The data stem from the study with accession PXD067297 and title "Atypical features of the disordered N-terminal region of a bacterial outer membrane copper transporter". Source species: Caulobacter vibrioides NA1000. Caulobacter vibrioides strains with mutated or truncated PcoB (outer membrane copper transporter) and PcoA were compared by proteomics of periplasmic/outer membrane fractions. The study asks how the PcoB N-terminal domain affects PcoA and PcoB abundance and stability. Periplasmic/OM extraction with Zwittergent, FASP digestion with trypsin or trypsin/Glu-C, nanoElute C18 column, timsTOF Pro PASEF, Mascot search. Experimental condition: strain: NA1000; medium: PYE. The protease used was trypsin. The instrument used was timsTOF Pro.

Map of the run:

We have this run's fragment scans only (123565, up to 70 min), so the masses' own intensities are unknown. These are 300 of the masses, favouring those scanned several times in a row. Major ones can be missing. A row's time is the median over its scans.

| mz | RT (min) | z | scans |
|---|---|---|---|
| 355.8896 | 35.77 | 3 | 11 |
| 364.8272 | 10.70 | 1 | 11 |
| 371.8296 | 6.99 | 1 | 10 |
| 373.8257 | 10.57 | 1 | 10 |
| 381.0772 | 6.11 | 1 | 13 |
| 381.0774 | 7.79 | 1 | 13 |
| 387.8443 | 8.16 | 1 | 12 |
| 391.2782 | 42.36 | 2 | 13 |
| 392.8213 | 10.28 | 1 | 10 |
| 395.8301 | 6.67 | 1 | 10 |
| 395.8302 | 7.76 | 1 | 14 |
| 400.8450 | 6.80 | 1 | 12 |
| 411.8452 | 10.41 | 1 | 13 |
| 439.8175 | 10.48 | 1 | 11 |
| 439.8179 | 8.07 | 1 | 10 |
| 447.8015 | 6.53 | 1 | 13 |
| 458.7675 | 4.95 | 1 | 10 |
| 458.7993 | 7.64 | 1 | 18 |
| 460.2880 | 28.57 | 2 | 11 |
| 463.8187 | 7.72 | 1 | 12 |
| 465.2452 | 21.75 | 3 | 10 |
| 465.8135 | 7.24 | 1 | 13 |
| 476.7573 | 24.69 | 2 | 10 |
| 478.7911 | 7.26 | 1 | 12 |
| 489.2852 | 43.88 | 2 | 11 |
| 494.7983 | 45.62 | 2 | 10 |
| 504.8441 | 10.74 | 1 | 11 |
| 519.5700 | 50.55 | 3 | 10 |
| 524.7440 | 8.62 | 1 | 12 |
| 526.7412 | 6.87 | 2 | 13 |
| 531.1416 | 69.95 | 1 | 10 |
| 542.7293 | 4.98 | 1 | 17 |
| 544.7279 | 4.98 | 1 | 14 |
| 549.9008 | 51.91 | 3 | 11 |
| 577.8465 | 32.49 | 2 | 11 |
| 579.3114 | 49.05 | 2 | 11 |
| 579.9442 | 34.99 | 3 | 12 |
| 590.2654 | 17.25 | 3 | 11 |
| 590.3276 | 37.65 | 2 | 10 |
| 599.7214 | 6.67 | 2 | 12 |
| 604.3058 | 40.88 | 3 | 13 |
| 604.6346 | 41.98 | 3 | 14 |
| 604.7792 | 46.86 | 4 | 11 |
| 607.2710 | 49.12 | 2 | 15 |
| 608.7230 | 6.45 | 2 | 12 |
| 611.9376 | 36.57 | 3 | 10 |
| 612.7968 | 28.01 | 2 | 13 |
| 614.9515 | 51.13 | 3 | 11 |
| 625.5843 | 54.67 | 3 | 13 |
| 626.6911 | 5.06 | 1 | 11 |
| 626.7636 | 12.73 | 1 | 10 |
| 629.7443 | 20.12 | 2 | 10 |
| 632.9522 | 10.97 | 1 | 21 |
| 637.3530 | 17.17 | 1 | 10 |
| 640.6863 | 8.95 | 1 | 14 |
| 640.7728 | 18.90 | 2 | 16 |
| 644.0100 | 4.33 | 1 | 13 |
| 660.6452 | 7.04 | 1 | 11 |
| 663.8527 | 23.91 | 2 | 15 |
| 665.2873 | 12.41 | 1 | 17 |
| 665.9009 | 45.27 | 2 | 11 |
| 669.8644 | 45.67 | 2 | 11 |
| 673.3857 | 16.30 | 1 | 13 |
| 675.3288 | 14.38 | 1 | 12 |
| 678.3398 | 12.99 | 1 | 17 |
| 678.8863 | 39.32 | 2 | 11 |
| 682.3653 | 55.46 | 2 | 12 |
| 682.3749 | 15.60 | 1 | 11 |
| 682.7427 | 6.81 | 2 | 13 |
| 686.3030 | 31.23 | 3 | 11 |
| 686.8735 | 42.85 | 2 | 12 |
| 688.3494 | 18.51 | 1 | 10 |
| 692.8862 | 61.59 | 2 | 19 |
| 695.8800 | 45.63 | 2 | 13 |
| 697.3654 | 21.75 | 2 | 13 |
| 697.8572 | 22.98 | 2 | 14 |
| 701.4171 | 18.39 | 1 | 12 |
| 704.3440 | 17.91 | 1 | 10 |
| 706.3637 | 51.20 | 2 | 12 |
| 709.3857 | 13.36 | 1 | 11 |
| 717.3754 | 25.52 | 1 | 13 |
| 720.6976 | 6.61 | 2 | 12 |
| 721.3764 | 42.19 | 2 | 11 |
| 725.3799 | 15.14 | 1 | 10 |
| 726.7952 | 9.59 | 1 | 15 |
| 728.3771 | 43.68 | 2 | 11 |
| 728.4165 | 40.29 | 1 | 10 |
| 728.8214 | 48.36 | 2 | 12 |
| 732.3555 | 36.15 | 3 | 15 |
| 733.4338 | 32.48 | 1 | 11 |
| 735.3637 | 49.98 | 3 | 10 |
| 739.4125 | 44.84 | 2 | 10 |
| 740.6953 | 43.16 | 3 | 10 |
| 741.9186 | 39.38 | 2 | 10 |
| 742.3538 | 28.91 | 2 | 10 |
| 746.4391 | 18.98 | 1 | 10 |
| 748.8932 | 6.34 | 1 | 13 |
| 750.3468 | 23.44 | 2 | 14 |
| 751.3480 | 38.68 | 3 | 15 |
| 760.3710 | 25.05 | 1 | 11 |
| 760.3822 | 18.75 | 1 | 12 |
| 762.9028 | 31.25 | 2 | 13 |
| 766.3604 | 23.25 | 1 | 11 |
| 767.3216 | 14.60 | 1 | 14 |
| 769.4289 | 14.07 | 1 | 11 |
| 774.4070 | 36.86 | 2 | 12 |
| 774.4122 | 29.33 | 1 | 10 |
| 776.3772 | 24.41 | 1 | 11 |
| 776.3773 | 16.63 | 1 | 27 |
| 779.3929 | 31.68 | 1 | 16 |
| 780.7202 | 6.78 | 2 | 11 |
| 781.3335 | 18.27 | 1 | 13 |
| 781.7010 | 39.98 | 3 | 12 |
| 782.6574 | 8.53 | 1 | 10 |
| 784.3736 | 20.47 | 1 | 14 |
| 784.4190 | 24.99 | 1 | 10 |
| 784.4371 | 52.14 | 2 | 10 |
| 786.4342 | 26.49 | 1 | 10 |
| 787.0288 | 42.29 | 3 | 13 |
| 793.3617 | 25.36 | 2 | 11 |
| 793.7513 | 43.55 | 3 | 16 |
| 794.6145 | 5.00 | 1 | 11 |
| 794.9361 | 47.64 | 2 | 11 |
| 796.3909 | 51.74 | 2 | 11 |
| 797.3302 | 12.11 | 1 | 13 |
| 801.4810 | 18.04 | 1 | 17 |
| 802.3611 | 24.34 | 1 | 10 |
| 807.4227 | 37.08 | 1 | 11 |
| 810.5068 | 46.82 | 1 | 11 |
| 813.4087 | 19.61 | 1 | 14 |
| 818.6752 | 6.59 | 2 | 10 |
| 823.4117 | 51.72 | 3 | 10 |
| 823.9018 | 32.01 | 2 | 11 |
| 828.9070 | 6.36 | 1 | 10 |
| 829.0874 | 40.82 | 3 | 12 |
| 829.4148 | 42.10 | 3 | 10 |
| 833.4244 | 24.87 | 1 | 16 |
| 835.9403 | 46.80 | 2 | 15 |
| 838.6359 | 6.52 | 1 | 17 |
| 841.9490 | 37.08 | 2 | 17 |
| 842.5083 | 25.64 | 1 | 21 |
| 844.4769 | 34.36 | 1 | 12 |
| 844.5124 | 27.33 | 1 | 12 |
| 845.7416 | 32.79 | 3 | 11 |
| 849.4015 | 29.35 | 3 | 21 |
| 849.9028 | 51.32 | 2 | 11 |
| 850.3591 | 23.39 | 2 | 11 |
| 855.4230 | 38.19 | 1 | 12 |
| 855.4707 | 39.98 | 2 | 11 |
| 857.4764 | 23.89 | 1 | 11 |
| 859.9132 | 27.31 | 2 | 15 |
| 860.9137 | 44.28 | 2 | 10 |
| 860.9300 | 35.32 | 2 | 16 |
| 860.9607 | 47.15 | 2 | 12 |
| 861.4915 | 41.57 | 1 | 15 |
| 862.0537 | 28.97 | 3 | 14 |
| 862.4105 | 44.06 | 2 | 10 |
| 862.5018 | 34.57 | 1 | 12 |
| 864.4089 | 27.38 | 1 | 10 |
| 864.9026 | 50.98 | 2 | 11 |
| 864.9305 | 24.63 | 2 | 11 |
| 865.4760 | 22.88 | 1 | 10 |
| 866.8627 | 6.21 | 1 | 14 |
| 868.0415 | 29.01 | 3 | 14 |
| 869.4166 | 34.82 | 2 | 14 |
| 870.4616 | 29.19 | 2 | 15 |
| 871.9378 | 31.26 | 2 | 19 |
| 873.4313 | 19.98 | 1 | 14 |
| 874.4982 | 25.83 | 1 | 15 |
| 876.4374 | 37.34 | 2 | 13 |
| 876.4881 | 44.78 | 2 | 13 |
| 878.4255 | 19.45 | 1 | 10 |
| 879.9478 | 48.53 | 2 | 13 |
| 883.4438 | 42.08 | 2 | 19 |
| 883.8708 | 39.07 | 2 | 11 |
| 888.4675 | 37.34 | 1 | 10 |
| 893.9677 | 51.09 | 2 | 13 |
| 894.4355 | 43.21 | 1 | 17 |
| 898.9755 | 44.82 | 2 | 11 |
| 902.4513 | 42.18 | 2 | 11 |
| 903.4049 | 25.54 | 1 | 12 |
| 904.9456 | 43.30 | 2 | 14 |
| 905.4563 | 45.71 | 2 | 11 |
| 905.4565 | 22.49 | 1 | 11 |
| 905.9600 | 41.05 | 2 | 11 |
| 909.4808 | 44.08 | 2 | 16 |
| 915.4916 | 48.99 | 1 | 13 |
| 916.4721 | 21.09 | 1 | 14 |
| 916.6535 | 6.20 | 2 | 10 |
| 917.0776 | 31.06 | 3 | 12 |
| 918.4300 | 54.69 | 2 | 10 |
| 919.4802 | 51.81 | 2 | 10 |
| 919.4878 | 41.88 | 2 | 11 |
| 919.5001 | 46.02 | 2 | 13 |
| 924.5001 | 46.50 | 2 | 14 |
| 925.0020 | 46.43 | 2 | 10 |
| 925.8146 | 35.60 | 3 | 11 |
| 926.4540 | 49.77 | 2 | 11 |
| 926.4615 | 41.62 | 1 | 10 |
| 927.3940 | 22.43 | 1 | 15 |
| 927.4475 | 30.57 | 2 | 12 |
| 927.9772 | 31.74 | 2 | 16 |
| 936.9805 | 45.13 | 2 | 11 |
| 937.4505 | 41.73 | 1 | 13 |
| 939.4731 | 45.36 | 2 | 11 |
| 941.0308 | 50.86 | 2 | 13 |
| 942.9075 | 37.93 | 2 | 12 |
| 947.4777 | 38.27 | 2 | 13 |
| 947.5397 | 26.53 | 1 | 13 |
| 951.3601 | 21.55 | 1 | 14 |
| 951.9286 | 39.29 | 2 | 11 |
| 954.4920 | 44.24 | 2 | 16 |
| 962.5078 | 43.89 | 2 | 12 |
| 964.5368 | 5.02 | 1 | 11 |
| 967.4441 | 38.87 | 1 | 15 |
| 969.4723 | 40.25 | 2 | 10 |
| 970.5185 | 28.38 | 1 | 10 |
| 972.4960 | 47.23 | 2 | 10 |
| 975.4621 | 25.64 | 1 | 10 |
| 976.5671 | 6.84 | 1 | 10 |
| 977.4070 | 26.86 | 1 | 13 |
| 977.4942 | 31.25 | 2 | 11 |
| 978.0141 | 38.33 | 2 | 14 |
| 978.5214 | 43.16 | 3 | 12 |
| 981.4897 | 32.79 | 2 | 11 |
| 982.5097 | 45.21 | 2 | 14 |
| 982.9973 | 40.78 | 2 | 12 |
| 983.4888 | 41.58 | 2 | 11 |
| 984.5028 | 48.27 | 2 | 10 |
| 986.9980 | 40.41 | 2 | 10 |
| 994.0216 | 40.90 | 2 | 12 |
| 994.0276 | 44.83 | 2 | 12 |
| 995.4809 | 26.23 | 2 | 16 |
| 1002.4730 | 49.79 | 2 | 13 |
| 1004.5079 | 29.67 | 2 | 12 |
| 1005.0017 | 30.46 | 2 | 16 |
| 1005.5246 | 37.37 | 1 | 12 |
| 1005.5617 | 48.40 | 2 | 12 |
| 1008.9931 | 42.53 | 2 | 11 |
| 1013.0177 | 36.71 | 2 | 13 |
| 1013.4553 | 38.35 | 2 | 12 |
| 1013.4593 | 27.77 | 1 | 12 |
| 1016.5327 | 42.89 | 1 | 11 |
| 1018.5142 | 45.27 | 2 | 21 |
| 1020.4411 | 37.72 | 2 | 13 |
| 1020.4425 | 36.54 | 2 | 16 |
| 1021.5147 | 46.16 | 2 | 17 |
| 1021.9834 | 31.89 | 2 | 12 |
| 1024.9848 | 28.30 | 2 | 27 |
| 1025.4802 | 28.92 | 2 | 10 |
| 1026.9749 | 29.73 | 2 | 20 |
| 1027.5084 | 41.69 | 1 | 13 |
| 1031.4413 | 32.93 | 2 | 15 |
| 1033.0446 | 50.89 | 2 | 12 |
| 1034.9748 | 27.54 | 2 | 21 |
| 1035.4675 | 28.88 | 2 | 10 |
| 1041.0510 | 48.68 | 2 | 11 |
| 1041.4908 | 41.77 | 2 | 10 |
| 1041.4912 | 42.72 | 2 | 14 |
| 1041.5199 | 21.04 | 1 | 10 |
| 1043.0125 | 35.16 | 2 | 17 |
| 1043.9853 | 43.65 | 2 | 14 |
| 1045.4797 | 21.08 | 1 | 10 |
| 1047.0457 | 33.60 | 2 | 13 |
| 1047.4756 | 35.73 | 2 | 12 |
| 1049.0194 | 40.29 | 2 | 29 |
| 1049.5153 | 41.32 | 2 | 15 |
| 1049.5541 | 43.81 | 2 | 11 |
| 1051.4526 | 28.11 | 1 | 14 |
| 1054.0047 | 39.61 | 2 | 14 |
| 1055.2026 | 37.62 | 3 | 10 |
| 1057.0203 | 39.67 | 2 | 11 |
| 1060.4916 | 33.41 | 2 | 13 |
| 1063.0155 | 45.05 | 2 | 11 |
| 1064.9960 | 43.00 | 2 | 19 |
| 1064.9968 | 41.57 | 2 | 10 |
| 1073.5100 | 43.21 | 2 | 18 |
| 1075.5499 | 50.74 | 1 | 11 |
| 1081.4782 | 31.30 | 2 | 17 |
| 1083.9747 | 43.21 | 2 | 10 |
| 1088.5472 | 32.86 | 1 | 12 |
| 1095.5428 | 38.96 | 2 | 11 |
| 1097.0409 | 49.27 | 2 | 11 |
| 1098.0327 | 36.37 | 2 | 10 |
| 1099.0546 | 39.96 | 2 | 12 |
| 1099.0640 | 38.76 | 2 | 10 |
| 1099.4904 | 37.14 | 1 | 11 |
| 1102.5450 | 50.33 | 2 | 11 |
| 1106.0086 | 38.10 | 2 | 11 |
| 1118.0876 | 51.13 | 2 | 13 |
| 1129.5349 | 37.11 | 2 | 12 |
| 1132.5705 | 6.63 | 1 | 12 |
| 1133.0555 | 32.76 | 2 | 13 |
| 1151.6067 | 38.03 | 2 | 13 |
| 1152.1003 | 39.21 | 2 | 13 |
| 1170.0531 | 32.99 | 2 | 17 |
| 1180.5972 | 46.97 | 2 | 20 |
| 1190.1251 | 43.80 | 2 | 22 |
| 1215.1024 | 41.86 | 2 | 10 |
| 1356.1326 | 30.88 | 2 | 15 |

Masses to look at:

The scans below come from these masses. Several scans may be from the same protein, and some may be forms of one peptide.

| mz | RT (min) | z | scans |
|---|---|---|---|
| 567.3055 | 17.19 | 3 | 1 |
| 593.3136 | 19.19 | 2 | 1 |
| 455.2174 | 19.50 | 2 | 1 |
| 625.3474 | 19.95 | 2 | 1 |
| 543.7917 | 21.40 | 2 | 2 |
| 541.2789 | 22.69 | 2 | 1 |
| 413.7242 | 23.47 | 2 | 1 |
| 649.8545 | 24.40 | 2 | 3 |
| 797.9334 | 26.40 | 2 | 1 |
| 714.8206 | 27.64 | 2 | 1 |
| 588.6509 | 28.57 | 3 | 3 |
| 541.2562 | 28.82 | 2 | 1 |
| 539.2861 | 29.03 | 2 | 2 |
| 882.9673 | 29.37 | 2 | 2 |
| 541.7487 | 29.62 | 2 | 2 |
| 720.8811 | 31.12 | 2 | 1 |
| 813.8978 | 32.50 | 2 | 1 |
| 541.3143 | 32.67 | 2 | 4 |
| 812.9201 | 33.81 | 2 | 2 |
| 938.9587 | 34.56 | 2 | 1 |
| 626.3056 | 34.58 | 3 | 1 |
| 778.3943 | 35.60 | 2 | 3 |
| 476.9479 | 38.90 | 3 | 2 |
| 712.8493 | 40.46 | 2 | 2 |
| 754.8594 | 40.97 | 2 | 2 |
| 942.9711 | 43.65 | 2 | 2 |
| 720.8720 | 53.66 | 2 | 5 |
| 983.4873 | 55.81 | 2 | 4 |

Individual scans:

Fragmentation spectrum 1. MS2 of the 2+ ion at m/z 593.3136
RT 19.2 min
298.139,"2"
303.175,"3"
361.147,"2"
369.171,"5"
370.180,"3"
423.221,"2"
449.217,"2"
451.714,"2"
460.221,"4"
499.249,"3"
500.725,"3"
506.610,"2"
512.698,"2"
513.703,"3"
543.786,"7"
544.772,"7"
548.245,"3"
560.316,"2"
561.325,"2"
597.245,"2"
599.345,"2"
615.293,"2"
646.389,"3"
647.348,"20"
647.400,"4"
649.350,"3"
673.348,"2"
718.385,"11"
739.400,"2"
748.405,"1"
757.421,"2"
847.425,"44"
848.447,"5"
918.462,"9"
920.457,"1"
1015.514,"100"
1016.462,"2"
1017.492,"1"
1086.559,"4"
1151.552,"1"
Peak identities: y5 = 560.32 | y6 +S = 647.35 | y7 +A = 718.39 | y8 +E = 847.43 | y9 +A = 918.46 | y10 +P = 1015.51 | y11 +A = 1086.56 | y11++ = 543.79 | y10-H2O++ = 499.25 | int PAE = 298.14
Proposed sequence: VAPAEASSNLAR
P(correct): 0.99
Alternative assignments: none close
Source protein: Glutamyl-tRNA(Gln) amidotransferase subunit A (gatA, B8GZJ5)

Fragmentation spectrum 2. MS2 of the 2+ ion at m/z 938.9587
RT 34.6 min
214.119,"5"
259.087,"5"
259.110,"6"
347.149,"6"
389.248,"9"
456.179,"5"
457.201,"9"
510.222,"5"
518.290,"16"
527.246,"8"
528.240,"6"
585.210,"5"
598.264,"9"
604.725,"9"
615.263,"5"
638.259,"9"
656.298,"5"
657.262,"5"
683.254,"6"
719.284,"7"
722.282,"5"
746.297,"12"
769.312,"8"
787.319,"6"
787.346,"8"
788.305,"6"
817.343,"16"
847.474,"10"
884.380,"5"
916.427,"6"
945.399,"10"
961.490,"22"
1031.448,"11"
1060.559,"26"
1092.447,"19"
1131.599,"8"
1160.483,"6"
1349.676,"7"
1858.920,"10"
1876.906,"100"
Peak identities: y3 +TIR = 389.25 | y4 +E = 518.29 | y8 = 961.49 | y9 +V = 1060.56 | y10 +A = 1131.60 | y12 +SM = 1349.68 | b3 +AAA = 214.12 | b5 +QD = 457.20 | b6 +A = 528.24 | b7 +S = 615.26 | b9 +MA = 817.34 | b10 +V = 916.43 | b11 +D = 1031.45 | b6-H2O = 510.22 | precursor = 1876.91
Proposed sequence: AAAQDASMAVDQSIETIR
P(correct): 0.99
Alternative assignments: none close
Source protein: Protein translocase subunit SecD (secD, A0A0H3C9Q4)

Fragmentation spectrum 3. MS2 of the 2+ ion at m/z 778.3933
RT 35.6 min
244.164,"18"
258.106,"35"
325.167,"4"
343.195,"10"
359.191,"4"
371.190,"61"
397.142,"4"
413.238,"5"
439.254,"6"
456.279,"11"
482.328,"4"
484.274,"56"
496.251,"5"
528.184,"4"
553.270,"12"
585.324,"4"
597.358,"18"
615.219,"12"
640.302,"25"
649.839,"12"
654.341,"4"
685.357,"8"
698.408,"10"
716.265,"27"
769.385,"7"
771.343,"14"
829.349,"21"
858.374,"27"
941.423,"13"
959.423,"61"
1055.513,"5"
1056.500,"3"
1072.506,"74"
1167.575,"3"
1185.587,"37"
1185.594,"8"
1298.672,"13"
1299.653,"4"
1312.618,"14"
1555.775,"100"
Peak identities: y2 +PK = 244.16 | y3 +D = 359.19 | y4 +H = 496.25 | y5 +G = 553.27 | y6 +S = 640.30 | y7 +M = 771.34 | y8 +S = 858.37 | y9 +T = 959.42 | y10 +L = 1072.51 | y11 +L = 1185.59 | y12 +L = 1298.67 | y12++ = 649.84 | y13++ +A = 685.36 | b3 +DAA = 258.11 | b4 +L = 371.19 | b5 +L = 484.27 | b6 +L = 597.36 | b7 +T = 698.41 | b13 = 1312.62 | y11-H2O = 1167.58 | a4 = 343.20 | a5 = 456.28 | precursor-H2O++ = 769.39 | precursor = 1555.78 | int SGHD = 397.14
Proposed sequence: DAALLLTSMSGHDPK
P(correct): 0.99
Alternative assignments: none close
Source protein: Glutamyl-tRNA(Gln) amidotransferase subunit A (gatA, B8GZJ5)

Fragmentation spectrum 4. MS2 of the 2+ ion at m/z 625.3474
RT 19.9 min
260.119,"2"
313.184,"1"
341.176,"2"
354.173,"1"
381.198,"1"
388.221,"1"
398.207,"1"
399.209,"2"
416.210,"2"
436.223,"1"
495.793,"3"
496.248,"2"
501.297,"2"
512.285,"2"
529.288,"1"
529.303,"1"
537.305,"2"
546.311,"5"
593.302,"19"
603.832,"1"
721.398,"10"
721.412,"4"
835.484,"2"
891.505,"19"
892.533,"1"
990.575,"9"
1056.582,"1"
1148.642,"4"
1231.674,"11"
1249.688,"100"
Peak identities: y4 = 496.25 | y5 +P = 593.30 | y6 +K = 721.40 | y8 +GI = 891.51 | y9 +V = 990.58 | y9++ = 495.79 | y10++ +T = 546.31 | y11 +G = 1148.64 | b3 +TGT = 260.12 | b5 +VG = 416.21 | b6 +I = 529.30 | y10-H2O++ = 537.31 | b4-H2O = 341.18 | b5-H2O = 398.21 | b11-H2O++ = 529.29 | a5 = 388.22 | precursor = 1249.69
Proposed sequence: TGTVGIKPTYGR
P(correct): 0.99
Alternative assignments: none close
Source protein: Glutamyl-tRNA(Gln) amidotransferase subunit A (gatA, B8GZJ5)

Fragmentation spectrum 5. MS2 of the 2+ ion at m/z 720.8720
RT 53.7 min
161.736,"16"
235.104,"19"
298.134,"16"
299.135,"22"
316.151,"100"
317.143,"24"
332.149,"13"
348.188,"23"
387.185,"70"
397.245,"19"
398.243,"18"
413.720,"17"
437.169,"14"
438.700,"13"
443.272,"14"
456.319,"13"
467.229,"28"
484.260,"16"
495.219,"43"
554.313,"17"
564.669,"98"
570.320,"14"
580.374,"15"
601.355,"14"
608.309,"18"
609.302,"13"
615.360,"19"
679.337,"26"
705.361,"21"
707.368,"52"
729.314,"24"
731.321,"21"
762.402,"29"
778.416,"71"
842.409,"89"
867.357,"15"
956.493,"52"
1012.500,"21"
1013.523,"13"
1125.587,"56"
Peak identities: y3 +PAE = 316.15 | y4 +A = 387.19 | y7 +YIV = 762.40 | b2 +YA = 235.10 | b3 +L = 348.19 | b6 +PAY = 679.34 | b7 +Y = 842.41 | b10 +IVA = 1125.59 | y3-H2O = 298.13 | int PAYY = 495.22 | int PAYYIV = 707.37
Proposed sequence: YALPAYYIVAPAE
P(correct): 0.99
Alternative assignments: none close
Source protein: Glutamyl-tRNA(Gln) amidotransferase subunit A (gatA, B8GZJ5)

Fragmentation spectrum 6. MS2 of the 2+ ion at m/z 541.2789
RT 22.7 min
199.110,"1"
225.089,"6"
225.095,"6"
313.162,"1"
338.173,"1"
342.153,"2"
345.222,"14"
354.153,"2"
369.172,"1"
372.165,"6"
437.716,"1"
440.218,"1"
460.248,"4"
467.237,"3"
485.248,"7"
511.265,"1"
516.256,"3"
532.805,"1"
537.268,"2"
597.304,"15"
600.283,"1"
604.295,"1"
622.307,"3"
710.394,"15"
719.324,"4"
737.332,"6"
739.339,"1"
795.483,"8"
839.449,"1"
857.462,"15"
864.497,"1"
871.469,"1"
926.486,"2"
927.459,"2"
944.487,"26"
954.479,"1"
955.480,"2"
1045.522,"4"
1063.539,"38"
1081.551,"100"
Peak identities: y3 +IGR = 345.22 | y4 +D = 460.25 | y5 +H = 597.30 | y6 +L = 710.39 | y7 +F = 857.46 | y8 +S = 944.49 | b2 +HS = 225.10 | b3 +F = 372.17 | b4 +L = 485.25 | b5 +H = 622.31 | b6 +D = 737.33 | b6++ = 369.17 | y7-H2O = 839.45 | y8-H2O = 926.49 | y8-NH3 = 927.46 | b3-H2O = 354.15 | b4-H2O = 467.24 | b5-H2O = 604.30 | b6-H2O = 719.32 | precursor = 1081.55
Proposed sequence: HSFLHDIGR
P(correct): 0.99
Alternative assignments: none close
Source protein: Tryptophan synthase beta chain (trpB, P12290)

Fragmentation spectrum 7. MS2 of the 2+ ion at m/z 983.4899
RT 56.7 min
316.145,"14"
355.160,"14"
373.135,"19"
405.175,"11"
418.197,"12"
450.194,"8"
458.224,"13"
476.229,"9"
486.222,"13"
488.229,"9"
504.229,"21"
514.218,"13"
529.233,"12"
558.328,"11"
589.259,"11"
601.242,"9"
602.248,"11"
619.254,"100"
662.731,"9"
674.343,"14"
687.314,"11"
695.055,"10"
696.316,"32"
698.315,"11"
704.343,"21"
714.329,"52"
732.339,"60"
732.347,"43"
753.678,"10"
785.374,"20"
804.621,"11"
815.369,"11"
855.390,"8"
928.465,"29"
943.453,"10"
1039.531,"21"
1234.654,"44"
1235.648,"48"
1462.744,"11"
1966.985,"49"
Peak identities: y11 = 1234.65 | y13 +DI = 1462.74 | b5 = 504.23 | b6 +D = 619.25 | b7 +I = 732.34 | b9 +PV = 928.47 | b4-H2O = 373.14 | b5-H2O = 486.22 | b6-H2O = 601.24 | b7-H2O = 714.33 | a7 = 704.34 | int PDFTQ = 589.26 | y11 13C = 1235.65
Proposed sequence: DSTSLDIPVPDFTQFVGK
P(correct): 0.60
Alternative assignments: another sequence or form 0.40
Source protein: Glutamyl-tRNA(Gln) amidotransferase subunit A (gatA, B8GZJ5), if the peptide is right

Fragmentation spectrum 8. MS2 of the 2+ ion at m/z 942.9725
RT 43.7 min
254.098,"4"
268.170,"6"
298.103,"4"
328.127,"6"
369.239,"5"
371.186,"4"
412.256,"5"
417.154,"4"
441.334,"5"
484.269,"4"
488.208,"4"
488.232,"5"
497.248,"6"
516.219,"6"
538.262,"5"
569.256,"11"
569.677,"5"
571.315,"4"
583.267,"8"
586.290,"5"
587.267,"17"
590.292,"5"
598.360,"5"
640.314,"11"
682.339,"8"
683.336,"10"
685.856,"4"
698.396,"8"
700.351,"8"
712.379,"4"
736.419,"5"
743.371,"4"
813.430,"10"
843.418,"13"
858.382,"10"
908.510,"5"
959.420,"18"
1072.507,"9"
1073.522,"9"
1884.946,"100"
Compared with scan 3, the neutral mass is about 329.16 Da heavier. Recurring here: scan 3's y6, y8, y9 and y10. Moved by the same mass: scan 3's b3 to 587.27 (b6 here), b4 to 700.35 (b7 here), b5 to 813.43 (b8 here).
Peak identities: y6 = 640.31 | y8 +SM = 858.38 | y9 +T = 959.42 | y10 +L = 1072.51 | b6 = 587.27 | b7 +L = 700.35 | b8 +L = 813.43 | y14-NH3++ = 712.38 | b6-H2O = 569.26 | b7-H2O = 682.34 | b9-H2O = 908.51 | precursor = 1884.95
Proposed sequence: TVEDAALLLTSMSGHDPK
P(correct): 0.90
Alternative assignments: none close
Source protein: Glutamyl-tRNA(Gln) amidotransferase subunit A (gatA, B8GZJ5)

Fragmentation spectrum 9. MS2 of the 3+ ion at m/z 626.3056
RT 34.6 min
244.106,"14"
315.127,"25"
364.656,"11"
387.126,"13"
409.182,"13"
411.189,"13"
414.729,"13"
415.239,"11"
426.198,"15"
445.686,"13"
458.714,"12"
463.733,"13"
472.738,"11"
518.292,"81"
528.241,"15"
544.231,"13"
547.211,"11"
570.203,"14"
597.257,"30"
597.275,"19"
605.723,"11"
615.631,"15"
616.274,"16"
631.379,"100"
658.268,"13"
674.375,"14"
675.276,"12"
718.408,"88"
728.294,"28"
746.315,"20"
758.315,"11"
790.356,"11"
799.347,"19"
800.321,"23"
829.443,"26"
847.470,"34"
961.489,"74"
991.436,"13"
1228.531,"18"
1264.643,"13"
The same neutral mass as scan 2, at another charge and at about the same time. The peaks in common include that scan's b6, y4 and y8.
Peak identities: y4 = 518.29 | y5 +I = 631.38 | y6 +S = 718.41 | y8 +DQ = 961.49 | b6 = 528.24 | b8 +SM = 746.32 | y7-NH3 = 829.44 | y7-H2O++ = 414.73 | y8-NH3++ = 472.74 | b7-H2O = 597.26 | b8-H2O = 728.29 | b9-H2O = 799.35 | b9-NH3 = 800.32 | b13-H2O = 1228.53
Proposed sequence: AAAQDASMAVDQSIETIR
P(correct): 0.90
Alternative assignments: none close
Source protein: Protein translocase subunit SecD (secD, A0A0H3C9Q4)

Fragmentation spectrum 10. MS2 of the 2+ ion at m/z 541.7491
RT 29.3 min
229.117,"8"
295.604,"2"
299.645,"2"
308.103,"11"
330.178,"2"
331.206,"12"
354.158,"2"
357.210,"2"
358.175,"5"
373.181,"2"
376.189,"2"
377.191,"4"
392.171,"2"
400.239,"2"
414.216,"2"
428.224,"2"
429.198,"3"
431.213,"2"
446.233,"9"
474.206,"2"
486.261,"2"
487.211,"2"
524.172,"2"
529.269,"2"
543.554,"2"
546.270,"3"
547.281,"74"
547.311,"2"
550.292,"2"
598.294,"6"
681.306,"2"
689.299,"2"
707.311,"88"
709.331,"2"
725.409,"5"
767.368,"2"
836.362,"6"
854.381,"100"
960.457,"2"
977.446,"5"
Peak identities: y3 +GVR = 331.21 | y4 +N(+0.98) = 446.23 | y5 +T = 547.28 | y6 +C(+57.02) = 707.31 | y6++ = 354.16 | y7 +F = 854.38 | b2 +DL = 229.12 | b3 +F = 376.19 | y4-H2O = 428.22 | y5-H2O = 529.27 | y6-H2O = 689.30 | y7-H2O = 836.36 | b3-H2O = 358.18 | int FC(+57.02) = 308.10
Proposed sequence: DLFC(+57.02)TN(+0.98)GVR
P(correct): 0.90
Alternative assignments: none close
Source protein: Glutamyl-tRNA(Gln) amidotransferase subunit A (gatA, B8GZJ5)

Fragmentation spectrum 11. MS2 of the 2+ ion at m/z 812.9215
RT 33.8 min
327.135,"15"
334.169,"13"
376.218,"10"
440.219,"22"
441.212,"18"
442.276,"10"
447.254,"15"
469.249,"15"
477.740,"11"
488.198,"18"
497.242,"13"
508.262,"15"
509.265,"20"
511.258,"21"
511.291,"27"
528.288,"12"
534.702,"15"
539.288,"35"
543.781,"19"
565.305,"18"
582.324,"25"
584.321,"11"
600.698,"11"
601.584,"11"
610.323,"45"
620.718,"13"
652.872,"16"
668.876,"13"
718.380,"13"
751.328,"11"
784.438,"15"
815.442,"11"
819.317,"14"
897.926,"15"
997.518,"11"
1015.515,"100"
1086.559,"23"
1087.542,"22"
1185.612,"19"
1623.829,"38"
Compared with scan 1, the neutral mass is about 439.22 Da heavier. The peaks in common include that scan's y7, y10, y11 and y11++.
Peak identities: y7 = 718.38 | y10 +PAE = 1015.52 | y10++ = 508.26 | y11 +A = 1086.56 | y11++ = 543.78 | y12 +V = 1185.61 | b2 +YY = 327.14 | b3 +I = 440.22 | b4 +V = 539.29 | b5 +A = 610.32 | y10-H2O = 997.52 | a4 = 511.29
Proposed sequence: YYIVAPAEASSNLAR
P(correct): 0.85
Alternative assignments: another sequence or form 0.15
Source protein: Glutamyl-tRNA(Gln) amidotransferase subunit A (gatA, B8GZJ5)

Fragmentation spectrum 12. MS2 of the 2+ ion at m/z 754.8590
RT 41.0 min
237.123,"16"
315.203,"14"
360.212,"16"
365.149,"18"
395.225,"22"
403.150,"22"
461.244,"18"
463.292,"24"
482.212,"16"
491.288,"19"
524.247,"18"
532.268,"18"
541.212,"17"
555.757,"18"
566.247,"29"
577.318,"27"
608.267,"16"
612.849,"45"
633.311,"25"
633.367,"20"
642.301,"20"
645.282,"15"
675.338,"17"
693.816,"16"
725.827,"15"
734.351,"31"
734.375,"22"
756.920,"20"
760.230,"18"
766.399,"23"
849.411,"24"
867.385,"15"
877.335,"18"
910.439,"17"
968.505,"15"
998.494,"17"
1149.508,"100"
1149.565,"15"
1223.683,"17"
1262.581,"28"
Peak identities: y3 +IID = 360.21 | b4 = 491.29 | b6 +QD = 734.38 | b7 +D = 849.41 | b10 +DGQ = 1149.51 | b11 +I = 1262.58 | y6-H2O = 642.30 | a2 = 237.12 | a4 = 463.29
Proposed sequence: TYLLQDDDGQIID
P(correct): 0.65
Alternative assignments: another sequence or form 0.35
Source protein: Tryptophan synthase beta chain (trpB, P12290), if the peptide is right

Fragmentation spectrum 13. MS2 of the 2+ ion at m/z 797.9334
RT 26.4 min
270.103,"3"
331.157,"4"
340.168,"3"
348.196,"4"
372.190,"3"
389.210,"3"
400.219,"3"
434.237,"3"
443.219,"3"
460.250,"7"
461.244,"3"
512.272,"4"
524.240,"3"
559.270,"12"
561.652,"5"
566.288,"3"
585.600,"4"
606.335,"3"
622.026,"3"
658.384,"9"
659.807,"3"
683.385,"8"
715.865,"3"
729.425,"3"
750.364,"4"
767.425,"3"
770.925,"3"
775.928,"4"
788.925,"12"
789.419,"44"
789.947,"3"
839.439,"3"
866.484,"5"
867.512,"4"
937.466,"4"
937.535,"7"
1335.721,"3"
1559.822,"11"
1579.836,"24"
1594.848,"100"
Peak identities: y4 = 389.21 | y5 +A = 460.25 | y7 +VV = 658.38 | y8 +A = 729.43 | y9 +H = 866.48 | y10 +A = 937.54 | y14++ = 683.39 | b3 +QTT = 331.16 | b5 +ID = 559.27 | b9 = 937.47 | y4-NH3 = 372.19 | y5-NH3 = 443.22 | b15-H2O++ = 715.87 | precursor-H2O++ = 788.93 | precursor-NH3++ = 789.42 | precursor = 1594.85
Proposed sequence: QTTIDVAHAVVAQGGK
P(correct): 0.99
Alternative assignments: none close
Source protein: Glycosyltransferase (CCNA_01104, A0A0H3C8N1)

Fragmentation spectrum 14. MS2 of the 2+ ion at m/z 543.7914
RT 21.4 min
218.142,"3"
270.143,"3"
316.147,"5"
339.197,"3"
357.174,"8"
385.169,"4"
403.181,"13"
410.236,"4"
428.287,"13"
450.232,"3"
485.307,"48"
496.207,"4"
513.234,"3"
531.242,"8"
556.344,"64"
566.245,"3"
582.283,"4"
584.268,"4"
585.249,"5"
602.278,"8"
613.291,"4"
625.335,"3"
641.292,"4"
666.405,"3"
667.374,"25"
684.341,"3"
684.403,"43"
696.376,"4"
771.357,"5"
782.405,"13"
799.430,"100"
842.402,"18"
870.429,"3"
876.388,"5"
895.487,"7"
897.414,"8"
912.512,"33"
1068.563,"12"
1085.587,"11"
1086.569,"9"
Peak identities: y4 = 428.29 | y5 +G = 485.31 | y6 +A = 556.34 | y7 +Q = 684.40 | y8 +D = 799.43 | y9 +L = 912.51 | b4 = 403.18 | b5 +Q = 531.24 | b6 +A = 602.28 | y7-NH3 = 667.37 | y8-NH3 = 782.41 | y9-NH3 = 895.49 | b3-H2O = 270.14 | b4-H2O = 385.17 | b5-H2O = 513.23 | b6-H2O = 584.27 | b6-NH3 = 585.25 | b7-H2O = 641.29 | int SLD = 316.15 | int LDQ = 357.17
Proposed sequence: SSLDQAGPIAK
P(correct): 0.99
Alternative assignments: none close
Source protein: Glutamyl-tRNA(Gln) amidotransferase subunit A (gatA, B8GZJ5)

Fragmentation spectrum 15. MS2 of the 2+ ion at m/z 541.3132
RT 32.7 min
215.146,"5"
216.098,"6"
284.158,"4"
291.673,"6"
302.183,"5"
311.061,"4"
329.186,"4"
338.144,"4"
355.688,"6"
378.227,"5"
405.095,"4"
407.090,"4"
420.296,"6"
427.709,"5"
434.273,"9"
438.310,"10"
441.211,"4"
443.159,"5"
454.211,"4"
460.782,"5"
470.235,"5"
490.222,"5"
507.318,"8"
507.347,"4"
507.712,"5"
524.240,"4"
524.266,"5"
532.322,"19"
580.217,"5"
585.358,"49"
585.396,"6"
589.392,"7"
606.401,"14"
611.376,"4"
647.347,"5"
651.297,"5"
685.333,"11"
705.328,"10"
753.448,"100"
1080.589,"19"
Peak identities: y5 = 585.36 | y7 +PA = 753.45 | b3 +SGA = 216.10 | b4 +L = 329.19 | y9-NH3++ = 460.78 | int PLKV = 438.31 | int PAPLKV = 606.40
Proposed sequence: SGALPAPLKVE
P(correct): 0.45
Alternative assignments: another sequence or form 0.55
Source protein: Protein translocase subunit SecD (secD, A0A0H3C9Q4), if the peptide is right

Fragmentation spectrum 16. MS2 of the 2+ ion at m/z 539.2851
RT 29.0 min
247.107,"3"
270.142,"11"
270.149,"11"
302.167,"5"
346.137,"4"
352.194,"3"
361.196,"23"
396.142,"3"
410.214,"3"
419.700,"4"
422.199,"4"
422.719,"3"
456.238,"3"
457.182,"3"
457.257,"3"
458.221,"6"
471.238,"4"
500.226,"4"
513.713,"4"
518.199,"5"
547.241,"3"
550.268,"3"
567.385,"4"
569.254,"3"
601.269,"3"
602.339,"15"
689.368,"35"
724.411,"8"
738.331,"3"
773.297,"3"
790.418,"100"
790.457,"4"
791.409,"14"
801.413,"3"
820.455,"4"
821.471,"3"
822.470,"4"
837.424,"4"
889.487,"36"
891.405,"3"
Peak identities: y2 +WR = 361.20 | y4 +QL = 602.34 | y5 +S = 689.37 | y6 +T = 790.42 | y7 +V = 889.49 | y3-NH3 = 457.26 | b3-H2O = 270.14 | b5-H2O = 458.22 | int TVT = 302.17
Proposed sequence: STVTSQLWR
P(correct): 0.99
Alternative assignments: none close
Source protein: Glutamyl-tRNA(Gln) amidotransferase subunit A (gatA, B8GZJ5)

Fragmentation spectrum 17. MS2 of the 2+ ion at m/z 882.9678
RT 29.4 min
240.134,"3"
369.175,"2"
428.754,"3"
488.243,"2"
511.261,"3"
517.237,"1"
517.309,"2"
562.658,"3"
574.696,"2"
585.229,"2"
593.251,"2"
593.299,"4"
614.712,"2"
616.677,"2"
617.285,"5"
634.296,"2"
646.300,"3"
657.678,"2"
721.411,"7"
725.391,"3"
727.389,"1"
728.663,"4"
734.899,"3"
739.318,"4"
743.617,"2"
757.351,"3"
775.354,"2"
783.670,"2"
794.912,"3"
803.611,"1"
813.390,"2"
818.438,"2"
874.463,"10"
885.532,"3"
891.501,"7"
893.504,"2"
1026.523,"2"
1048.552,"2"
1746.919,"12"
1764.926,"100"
Compared with scan 4, this peptide measures about 515.24 Da heavier. Shared peaks include scan 4's y5 and y8. Moved by the same mass: scan 4's b3 to 775.35 (b8 here).
Peak identities: y5 = 593.30 | y8 +GIK = 891.50 | y16++ = 818.44 | b4 = 369.18 | b6 +FT = 617.29 | b8 +GT = 775.35 | y14-H2O++ = 725.39 | b8-H2O = 757.35 | b11-H2O = 1026.52 | int PAA = 240.13 | int PAAFT = 488.24
Proposed sequence: Q(+0.98)PAAFTGTVGIKPTYGR
P(correct): 0.90
Alternative assignments: none close
Source protein: Glutamyl-tRNA(Gln) amidotransferase subunit A (gatA, B8GZJ5)

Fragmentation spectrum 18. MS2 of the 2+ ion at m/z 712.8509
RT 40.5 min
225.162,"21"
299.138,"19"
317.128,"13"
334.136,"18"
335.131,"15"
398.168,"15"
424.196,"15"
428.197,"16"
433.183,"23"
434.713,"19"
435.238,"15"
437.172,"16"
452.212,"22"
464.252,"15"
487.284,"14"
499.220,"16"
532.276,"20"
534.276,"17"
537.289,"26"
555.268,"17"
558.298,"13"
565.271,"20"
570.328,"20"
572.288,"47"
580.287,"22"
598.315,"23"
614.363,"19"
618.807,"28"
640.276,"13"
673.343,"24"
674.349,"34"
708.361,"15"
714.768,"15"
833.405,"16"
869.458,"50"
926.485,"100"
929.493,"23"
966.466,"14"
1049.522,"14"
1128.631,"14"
Peak identities: y4 = 572.29 | y5 +T = 673.34 | y7 +PV = 869.46 | y7++ = 435.24 | y8 +G = 926.49 | y9++ +F = 537.29 | y10++ +Y = 618.81 | b4 = 499.22 | y4-NH3 = 555.27 | b3-H2O = 334.14
Proposed sequence: TSYFGPVTNPWR
P(correct): 0.99
Alternative assignments: none close
Source protein: Glutamyl-tRNA(Gln) amidotransferase subunit A (gatA, B8GZJ5)

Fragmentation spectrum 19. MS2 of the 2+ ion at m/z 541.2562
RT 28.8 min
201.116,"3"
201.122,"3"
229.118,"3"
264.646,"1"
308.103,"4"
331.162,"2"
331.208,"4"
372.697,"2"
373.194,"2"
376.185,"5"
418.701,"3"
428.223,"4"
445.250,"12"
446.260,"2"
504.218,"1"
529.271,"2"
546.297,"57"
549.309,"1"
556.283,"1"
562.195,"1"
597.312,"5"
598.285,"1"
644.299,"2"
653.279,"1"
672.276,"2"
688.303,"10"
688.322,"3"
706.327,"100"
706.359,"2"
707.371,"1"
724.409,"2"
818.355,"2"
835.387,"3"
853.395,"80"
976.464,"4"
Relative to scan 10, the neutral mass is about 0.99 Da lighter. Shared peaks include that scan's b2, b3 and y3. Moved by the same mass: scan 10's y4 to 445.25, y5 to 546.30, y6 to 706.33, y7 to 853.40.
Peak identities: y3 +GVR = 331.21 | y4 +N = 445.25 | y5 +T = 546.30 | y6 +C(+57.02) = 706.33 | y7 +F = 853.40 | b2 +DL = 229.12 | b3 +F = 376.19 | y4-NH3 = 428.22 | y5-NH3 = 529.27 | y5-H2O++ = 264.65 | y6-H2O = 688.32 | y7-H2O = 835.39 | a2 = 201.12 | int FC(+57.02) = 308.10
Proposed sequence: DLFC(+57.02)TNGVR
P(correct): 0.99
Alternative assignments: none close
Source protein: Glutamyl-tRNA(Gln) amidotransferase subunit A (gatA, B8GZJ5)

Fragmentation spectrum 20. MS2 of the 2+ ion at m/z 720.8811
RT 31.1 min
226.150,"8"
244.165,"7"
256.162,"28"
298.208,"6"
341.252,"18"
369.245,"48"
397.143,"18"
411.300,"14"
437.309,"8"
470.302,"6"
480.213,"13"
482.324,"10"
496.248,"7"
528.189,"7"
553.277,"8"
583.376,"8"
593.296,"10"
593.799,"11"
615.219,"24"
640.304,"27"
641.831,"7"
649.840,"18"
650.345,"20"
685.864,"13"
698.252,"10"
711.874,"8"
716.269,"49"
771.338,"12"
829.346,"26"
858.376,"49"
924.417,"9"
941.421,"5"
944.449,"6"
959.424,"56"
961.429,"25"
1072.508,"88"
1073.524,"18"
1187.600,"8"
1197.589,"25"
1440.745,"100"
Compared with scan 3, the neutral mass is about 115.02 Da lighter. Shared peaks include that scan's y4, y5, y6, y7, y8, y9, y10 and y12++. Moved by the same mass: that scan's b4 to 256.16 (b3 here), b5 to 369.25 (b4 here), b6 to 482.32 (b5 here), b7 to 583.38 (b6 here), b13 to 1197.59 (b12 here).
Peak identities: y2 +PK = 244.17 | y4 +HD = 496.25 | y5 +G = 553.28 | y6 +S = 640.30 | y7 +M = 771.34 | y8 +S = 858.38 | y9 +T = 959.42 | y9++ = 480.21 | y10 +L = 1072.51 | y11++ +L = 593.30 | y12++ +L = 649.84 | b3 +AAL = 256.16 | b4 +L = 369.25 | b5 +L = 482.32 | b6 +T = 583.38 | b12 = 1197.59 | y9-H2O = 941.42 | a4 = 341.25 | precursor-H2O++ = 711.87 | precursor = 1440.75 | int ALL = 298.21 | int SGHD = 397.14 | y11++ 13C = 593.80 | y12++ 13C = 650.35
Proposed sequence: AALLLTSMSGHDPK
P(correct): 0.99
Alternative assignments: none close
Source protein: Glutamyl-tRNA(Gln) amidotransferase subunit A (gatA, B8GZJ5)

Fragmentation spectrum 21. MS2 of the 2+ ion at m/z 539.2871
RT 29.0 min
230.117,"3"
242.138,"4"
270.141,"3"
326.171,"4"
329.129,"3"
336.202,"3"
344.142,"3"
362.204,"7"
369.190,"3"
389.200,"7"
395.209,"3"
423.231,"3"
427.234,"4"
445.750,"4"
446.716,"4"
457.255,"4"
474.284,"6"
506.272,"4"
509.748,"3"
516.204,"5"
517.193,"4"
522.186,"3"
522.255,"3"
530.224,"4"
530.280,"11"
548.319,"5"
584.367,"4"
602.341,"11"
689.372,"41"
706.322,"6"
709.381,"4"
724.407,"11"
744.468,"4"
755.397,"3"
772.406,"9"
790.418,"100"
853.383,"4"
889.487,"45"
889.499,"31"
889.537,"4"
The same precursor as scan 16 and at about the same time. Recurring here: that scan's y4, y5, y6 and y7.
Peak identities: y3 +LWR = 474.28 | y4 +Q = 602.34 | y5 +S = 689.37 | y6 +T = 790.42 | y7 +V = 889.49 | b4 = 389.20 | y3-NH3 = 457.26 | y6-H2O = 772.41 | b3-H2O = 270.14 | precursor-H2O++ = 530.28
Proposed sequence: STVTSQLWR
P(correct): 0.99
Alternative assignments: none close
Source protein: Glutamyl-tRNA(Gln) amidotransferase subunit A (gatA, B8GZJ5)

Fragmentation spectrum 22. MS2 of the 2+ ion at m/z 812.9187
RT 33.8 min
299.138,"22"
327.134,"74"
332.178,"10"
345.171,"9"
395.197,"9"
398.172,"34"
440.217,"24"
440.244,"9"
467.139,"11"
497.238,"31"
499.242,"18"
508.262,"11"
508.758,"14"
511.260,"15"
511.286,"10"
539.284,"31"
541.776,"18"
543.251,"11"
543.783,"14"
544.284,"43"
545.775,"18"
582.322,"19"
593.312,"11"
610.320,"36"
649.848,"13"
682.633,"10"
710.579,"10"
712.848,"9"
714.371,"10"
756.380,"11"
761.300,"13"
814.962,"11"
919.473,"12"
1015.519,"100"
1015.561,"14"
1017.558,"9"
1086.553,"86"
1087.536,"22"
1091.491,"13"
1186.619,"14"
The same precursor as scan 11 and at about the same time. The peaks in common include scan 11's b2, b3, b4, b5, y10, y10++, y11 and y11++.
Peak identities: y10 = 1015.52 | y10++ = 508.26 | y11 +A = 1086.55 | y11++ = 543.78 | y12++ +V = 593.31 | y13++ +I = 649.85 | b2 +YY = 327.13 | b3 +I = 440.22 | b4 +V = 539.28 | b5 +A = 610.32 | a2 = 299.14
Proposed sequence: YYIVAPAEASSNLAR
P(correct): 0.70
Alternative assignments: another sequence or form 0.30
Source protein: Glutamyl-tRNA(Gln) amidotransferase subunit A (gatA, B8GZJ5), if the peptide is right

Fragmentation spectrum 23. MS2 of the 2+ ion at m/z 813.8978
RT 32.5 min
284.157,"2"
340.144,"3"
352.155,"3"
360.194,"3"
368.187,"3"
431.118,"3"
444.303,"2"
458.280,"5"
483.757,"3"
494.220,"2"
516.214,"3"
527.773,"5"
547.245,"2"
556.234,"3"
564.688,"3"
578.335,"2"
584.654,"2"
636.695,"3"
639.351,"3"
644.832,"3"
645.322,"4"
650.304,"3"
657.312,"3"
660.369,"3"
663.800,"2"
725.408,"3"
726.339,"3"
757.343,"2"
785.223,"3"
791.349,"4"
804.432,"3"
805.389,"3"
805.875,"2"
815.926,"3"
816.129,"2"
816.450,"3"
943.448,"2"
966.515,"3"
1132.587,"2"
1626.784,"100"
Peak identities: y10 = 966.52 | y10++ = 483.76 | b3 +(-17.03)-QLD = 340.14 | b5-H2O = 556.23 | precursor-NH3++ = 805.39 | precursor = 1626.78
Proposed sequence: (-17.03)-QLDAYSGHADAAGLVR
P(correct): 0.60
Alternative assignments: another sequence or form 0.40
Source protein: Metallo-beta-lactamase protein (CCNA_00854, A0A0H3C7Z2), if the peptide is right

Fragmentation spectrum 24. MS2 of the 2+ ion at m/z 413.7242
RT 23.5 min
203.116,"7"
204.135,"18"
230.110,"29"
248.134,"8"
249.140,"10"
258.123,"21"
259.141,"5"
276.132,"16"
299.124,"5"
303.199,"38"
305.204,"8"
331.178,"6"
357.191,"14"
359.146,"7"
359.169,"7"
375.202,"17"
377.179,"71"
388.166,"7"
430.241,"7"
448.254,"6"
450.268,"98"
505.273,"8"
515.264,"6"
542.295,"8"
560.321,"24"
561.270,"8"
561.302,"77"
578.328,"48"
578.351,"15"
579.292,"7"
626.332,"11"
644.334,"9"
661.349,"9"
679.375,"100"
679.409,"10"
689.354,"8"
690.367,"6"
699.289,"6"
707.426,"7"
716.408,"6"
Peak identities: y2 +GK = 204.14 | y3 +V = 303.20 | y4 +F = 450.27 | y5 +Q = 578.33 | y6 +T = 679.38 | b3 +FTQ = 377.18 | y5-NH3 = 561.30 | b3-H2O = 359.17 | int TQ = 230.11 | int QF = 276.13 | int QFV = 375.20
Proposed sequence: FTQFVGK
P(correct): 0.99
Alternative assignments: none close
Source protein: Glutamyl-tRNA(Gln) amidotransferase subunit A (gatA, B8GZJ5)

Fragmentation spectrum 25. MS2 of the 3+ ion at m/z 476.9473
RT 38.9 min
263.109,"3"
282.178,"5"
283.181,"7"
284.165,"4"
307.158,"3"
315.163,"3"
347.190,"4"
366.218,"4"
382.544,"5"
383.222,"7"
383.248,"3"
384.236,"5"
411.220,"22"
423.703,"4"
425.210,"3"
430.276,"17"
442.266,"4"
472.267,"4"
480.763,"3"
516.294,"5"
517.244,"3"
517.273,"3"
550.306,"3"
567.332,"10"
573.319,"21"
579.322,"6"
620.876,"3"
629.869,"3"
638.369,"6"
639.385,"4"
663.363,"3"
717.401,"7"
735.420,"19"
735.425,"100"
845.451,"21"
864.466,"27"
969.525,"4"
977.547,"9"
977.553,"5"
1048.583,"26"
Peak identities: y4 = 430.28 | y5 +H = 567.33 | y6 +A = 638.37 | y7 +P = 735.43 | y8 +E = 864.47 | y9 +L = 977.55 | y10 +A = 1048.58 | y11++ +P = 573.32 | y12++ +I = 629.87 | y5-NH3 = 550.31 | y9-NH3++ = 480.76 | y10-NH3++ = 516.29 | int IPA = 282.18 | int PALE = 411.22
Proposed sequence: GIIPALEPAHALAR
P(correct): 0.99
Alternative assignments: none close
Source protein: Tryptophan synthase beta chain (trpB, P12290)

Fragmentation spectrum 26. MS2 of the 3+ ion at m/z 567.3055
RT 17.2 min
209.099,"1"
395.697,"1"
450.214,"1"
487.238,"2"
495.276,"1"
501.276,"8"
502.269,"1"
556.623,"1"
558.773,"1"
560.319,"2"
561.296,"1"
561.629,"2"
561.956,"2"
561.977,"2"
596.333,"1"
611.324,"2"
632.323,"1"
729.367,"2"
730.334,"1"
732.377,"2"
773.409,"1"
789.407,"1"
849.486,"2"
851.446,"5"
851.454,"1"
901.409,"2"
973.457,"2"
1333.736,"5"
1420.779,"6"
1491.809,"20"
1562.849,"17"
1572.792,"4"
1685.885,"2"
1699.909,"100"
Peak identities: y5 = 596.33 | y8 +PGV = 849.49 | y11++ +GGR = 560.32 | y13 +LT = 1333.74 | y14 +S = 1420.78 | y15 +A = 1491.81 | y16 +A = 1562.85 | b2 +HA = 209.10 | b9 = 851.45 | y16-NH3++ = 773.41 | precursor-H2O+++ = 561.30 | precursor-NH3+++ = 561.63 | precursor = 1699.91
Proposed sequence: HAASLTGGRPGVLHGNR
P(correct): 0.90
Alternative assignments: none close
Source protein: Tryptophan synthase beta chain (trpB, P12290)

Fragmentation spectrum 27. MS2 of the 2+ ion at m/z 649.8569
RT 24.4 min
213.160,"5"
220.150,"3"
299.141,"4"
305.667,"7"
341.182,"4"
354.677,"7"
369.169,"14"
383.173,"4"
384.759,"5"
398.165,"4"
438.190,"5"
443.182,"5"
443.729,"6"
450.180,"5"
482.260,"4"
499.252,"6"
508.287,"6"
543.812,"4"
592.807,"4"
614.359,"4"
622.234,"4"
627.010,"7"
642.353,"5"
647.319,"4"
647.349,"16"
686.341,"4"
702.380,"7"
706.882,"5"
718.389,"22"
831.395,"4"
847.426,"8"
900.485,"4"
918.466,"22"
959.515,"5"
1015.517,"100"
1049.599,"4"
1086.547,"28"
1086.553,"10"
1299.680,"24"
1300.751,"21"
Against scan 1, the neutral mass is about 113.09 Da heavier. Shared peaks include scan 1's y6, y7, y8, y9, y10 and y11.
Peak identities: y6 = 647.35 | y7 +A = 718.39 | y8 +E = 847.43 | y9 +A = 918.47 | y10 +P = 1015.52 | y11 +A = 1086.55 | b2 +IV = 213.16 | y10-H2O++ = 499.25
Proposed sequence: IVAPAEASSNLAR
P(correct): 0.99
Alternative assignments: none close
Source protein: Glutamyl-tRNA(Gln) amidotransferase subunit A (gatA, B8GZJ5)

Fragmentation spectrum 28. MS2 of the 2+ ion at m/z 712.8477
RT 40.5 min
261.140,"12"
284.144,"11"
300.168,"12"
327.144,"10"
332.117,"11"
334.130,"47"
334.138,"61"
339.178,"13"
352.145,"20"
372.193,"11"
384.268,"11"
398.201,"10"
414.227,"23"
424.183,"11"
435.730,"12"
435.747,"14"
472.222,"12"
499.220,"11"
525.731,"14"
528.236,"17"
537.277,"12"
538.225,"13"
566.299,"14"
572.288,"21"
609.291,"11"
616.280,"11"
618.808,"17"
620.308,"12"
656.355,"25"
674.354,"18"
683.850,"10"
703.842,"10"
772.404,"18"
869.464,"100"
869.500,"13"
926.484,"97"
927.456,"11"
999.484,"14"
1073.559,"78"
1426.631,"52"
Same precursor as scan 18 and at about the same time. Recurring here: scan 18's b4, y4, y7, y8, y9++ and y10++.
Peak identities: y4 = 572.29 | y6 +VT = 772.40 | y7 +P = 869.46 | y8 +G = 926.48 | y9 +F = 1073.56 | y9++ = 537.28 | y10++ +Y = 618.81 | b3 +TSY = 352.15 | b4 +F = 499.22 | b3-H2O = 334.14 | b5-H2O = 538.23 | precursor-H2O++ = 703.84
Proposed sequence: TSYFGPVTNPWR
P(correct): 0.99
Alternative assignments: none close
Source protein: Glutamyl-tRNA(Gln) amidotransferase subunit A (gatA, B8GZJ5)

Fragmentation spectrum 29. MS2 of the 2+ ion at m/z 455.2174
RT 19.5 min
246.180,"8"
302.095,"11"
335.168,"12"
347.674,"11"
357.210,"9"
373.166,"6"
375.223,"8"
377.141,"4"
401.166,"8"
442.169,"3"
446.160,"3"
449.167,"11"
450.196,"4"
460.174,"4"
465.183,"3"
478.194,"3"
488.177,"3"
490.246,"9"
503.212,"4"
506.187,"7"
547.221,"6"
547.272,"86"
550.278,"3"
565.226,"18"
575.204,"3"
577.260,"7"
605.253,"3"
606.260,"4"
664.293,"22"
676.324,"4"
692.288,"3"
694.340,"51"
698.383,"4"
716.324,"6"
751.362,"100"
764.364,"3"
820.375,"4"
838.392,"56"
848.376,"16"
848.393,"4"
Peak identities: y2 +VK = 246.18 | y3 +E = 375.22 | y4 +D = 490.25 | y5 +G = 547.27 | y6 +F = 694.34 | y6++ = 347.67 | y7 +G = 751.36 | y8 +S = 838.39 | y3-H2O = 357.21 | y6-H2O = 676.32 | y8-H2O = 820.38 | int GDE = 302.10 | int GDEV = 401.17 | int FGDE = 449.17
Proposed sequence: ASGFGDEVK
P(correct): 0.99
Alternative assignments: none close
Source protein: Glutamyl-tRNA(Gln) amidotransferase subunit A (gatA, B8GZJ5)

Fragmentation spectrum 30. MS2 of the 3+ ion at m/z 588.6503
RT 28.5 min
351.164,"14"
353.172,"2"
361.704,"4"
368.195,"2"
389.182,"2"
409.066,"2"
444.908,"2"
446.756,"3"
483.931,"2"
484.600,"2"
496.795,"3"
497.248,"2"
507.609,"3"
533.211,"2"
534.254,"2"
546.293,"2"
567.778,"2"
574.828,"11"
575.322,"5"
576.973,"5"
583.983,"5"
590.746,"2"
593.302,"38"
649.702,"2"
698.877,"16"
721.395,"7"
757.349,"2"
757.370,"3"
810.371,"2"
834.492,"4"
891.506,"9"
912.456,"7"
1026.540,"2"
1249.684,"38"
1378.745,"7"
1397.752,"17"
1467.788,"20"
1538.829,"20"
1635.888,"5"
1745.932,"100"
Against scan 4, the neutral mass is about 514.25 Da heavier. The peaks in common include that scan's y5, y6 and y8.
Peak identities: y5 = 593.30 | y6 +K = 721.40 | y7 +I = 834.49 | y8 +G = 891.51 | y11++ +GTV = 574.83 | y12 +T = 1249.68 | y13++ +F = 698.88 | y14 +A = 1467.79 | y15 +A = 1538.83 | y16 +P = 1635.89 | b4 = 368.20 | y13-H2O = 1378.75 | b4-NH3 = 351.16 | b5-H2O = 497.25 | b8-NH3 = 757.35 | b10-H2O = 912.46 | b11-NH3 = 1026.54
Proposed sequence: QPAAFTGTVGIKPTYGR
P(correct): 0.99
Alternative assignments: none close
Source protein: Glutamyl-tRNA(Gln) amidotransferase subunit A (gatA, B8GZJ5)

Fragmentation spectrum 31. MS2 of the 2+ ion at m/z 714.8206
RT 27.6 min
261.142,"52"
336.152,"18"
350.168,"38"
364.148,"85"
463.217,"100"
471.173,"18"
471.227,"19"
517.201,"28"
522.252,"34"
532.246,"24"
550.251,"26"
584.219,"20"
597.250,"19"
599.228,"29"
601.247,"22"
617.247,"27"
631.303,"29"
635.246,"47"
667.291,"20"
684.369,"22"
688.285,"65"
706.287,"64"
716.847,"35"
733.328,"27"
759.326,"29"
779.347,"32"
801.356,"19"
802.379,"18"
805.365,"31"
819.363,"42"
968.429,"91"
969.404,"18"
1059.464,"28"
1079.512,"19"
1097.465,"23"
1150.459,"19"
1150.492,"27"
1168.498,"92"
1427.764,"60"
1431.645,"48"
Peak identities: y2 +LE = 261.14 | b3 +AEY = 364.15 | b4 +V = 463.22 | b5 +S = 550.25 | b9 = 968.43 | b10 +E = 1097.47 | b11 +A = 1168.50 | b5-H2O = 532.25 | b11-H2O = 1150.49 | a3 = 336.15 | a5 = 522.25 | int YVS = 350.17
Proposed sequence: AEYVSTTDTEALE
P(correct): 0.99
Alternative assignments: none close
Source protein: Tryptophan synthase beta chain (trpB, P12290)

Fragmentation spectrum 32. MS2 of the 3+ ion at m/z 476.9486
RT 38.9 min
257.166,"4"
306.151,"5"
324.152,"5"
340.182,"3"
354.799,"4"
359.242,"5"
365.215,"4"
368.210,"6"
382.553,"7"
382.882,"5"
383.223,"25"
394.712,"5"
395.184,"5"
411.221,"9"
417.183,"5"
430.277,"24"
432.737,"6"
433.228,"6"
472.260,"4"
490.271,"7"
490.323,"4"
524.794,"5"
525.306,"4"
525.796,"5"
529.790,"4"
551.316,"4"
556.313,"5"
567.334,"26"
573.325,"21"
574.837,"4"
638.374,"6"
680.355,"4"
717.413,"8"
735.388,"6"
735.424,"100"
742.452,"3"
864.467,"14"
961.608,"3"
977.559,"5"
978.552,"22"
Same precursor as scan 25 and at about the same time. Recurring here: scan 25's y4, y5, y6, y7, y8, y9 and y11++.
Peak identities: y3 +LAR = 359.24 | y4 +A = 430.28 | y5 +H = 567.33 | y6 +A = 638.37 | y7 +P = 735.42 | y7++ = 368.21 | y8 +E = 864.47 | y8++ = 432.74 | y9 +L = 977.56 | y10++ +A = 524.79 | y11++ +P = 573.33 | y11+++ = 382.55 | int PALE = 411.22
Proposed sequence: GIIPALEPAHALAR
P(correct): 0.99
Alternative assignments: none close
Source protein: Tryptophan synthase beta chain (trpB, P12290)

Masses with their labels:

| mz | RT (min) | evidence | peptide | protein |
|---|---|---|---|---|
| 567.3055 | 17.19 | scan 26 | HAASLTGGRPGVLHGNR | trpB |
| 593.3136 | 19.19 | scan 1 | VAPAEASSNLAR | gatA |
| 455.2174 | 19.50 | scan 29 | ASGFGDEVK | gatA |
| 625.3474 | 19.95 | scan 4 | TGTVGIKPTYGR | gatA |
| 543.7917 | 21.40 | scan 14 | SSLDQAGPIAK | gatA |
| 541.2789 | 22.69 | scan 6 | HSFLHDIGR | trpB |
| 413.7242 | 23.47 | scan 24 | FTQFVGK | gatA |
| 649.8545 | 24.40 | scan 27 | IVAPAEASSNLAR | gatA |
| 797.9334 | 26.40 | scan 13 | QTTIDVAHAVVAQGGK | Glycosyltransferase (A0A0H3C8N1) |
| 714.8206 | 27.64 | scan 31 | AEYVSTTDTEALE | trpB |
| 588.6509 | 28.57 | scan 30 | QPAAFTGTVGIKPTYGR | gatA |
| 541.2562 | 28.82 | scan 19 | DLFC(+57.02)TNGVR | gatA |
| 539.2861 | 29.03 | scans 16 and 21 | STVTSQLWR | gatA |
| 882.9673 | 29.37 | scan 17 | Q(+0.98)PAAFTGTVGIKPTYGR | gatA |
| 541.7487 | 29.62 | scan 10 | DLFC(+57.02)TN(+0.98)GVR | gatA |
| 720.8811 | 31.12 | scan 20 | AALLLTSMSGHDPK | gatA |
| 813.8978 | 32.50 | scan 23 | (-17.03)-QLDAYSGHADAAGLVR (uncertain) | Metallo-beta-lactamase protein (A0A0H3C7Z2), if the peptide is right |
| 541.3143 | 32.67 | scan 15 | SGALPAPLKVE (only a guess) | secD, if the peptide is right |
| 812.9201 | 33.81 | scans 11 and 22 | YYIVAPAEASSNLAR | gatA |
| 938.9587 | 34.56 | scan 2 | AAAQDASMAVDQSIETIR | secD |
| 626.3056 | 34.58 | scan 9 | AAAQDASMAVDQSIETIR | secD |
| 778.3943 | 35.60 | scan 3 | DAALLLTSMSGHDPK | gatA |
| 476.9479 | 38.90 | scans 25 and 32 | GIIPALEPAHALAR | trpB |
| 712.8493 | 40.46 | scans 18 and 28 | TSYFGPVTNPWR | gatA |
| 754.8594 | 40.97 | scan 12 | TYLLQDDDGQIID (uncertain) | trpB, if the peptide is right |
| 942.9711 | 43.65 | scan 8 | TVEDAALLLTSMSGHDPK | gatA |
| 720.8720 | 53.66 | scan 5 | YALPAYYIVAPAE | gatA |
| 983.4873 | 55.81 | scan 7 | DSTSLDIPVPDFTQFVGK (uncertain) | gatA, if the peptide is right |

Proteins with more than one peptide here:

- Scans 1, 3, 4, 5, 8, 10, 11, 14, 16, 17, 18, 19, 20, 21, 24, 27, 28, 29 and 30: 15 peptides of Glutamyl-tRNA(Gln) amidotransferase subunit A (gatA, B8GZJ5). These scans cover residues 78-86, 103-111, 133-144, 184-200, 211-239, 251-257, 307-326 and 350-358 of its 489 residues. Scans 7 and 22 may belong here too.
- Scans 6, 25, 26, 31 and 32: 4 peptides of Tryptophan synthase beta chain (trpB, P12290). These scans cover residues 279-295, 325-346 and 356-369 of its 406 residues. Scan 12 may belong here too.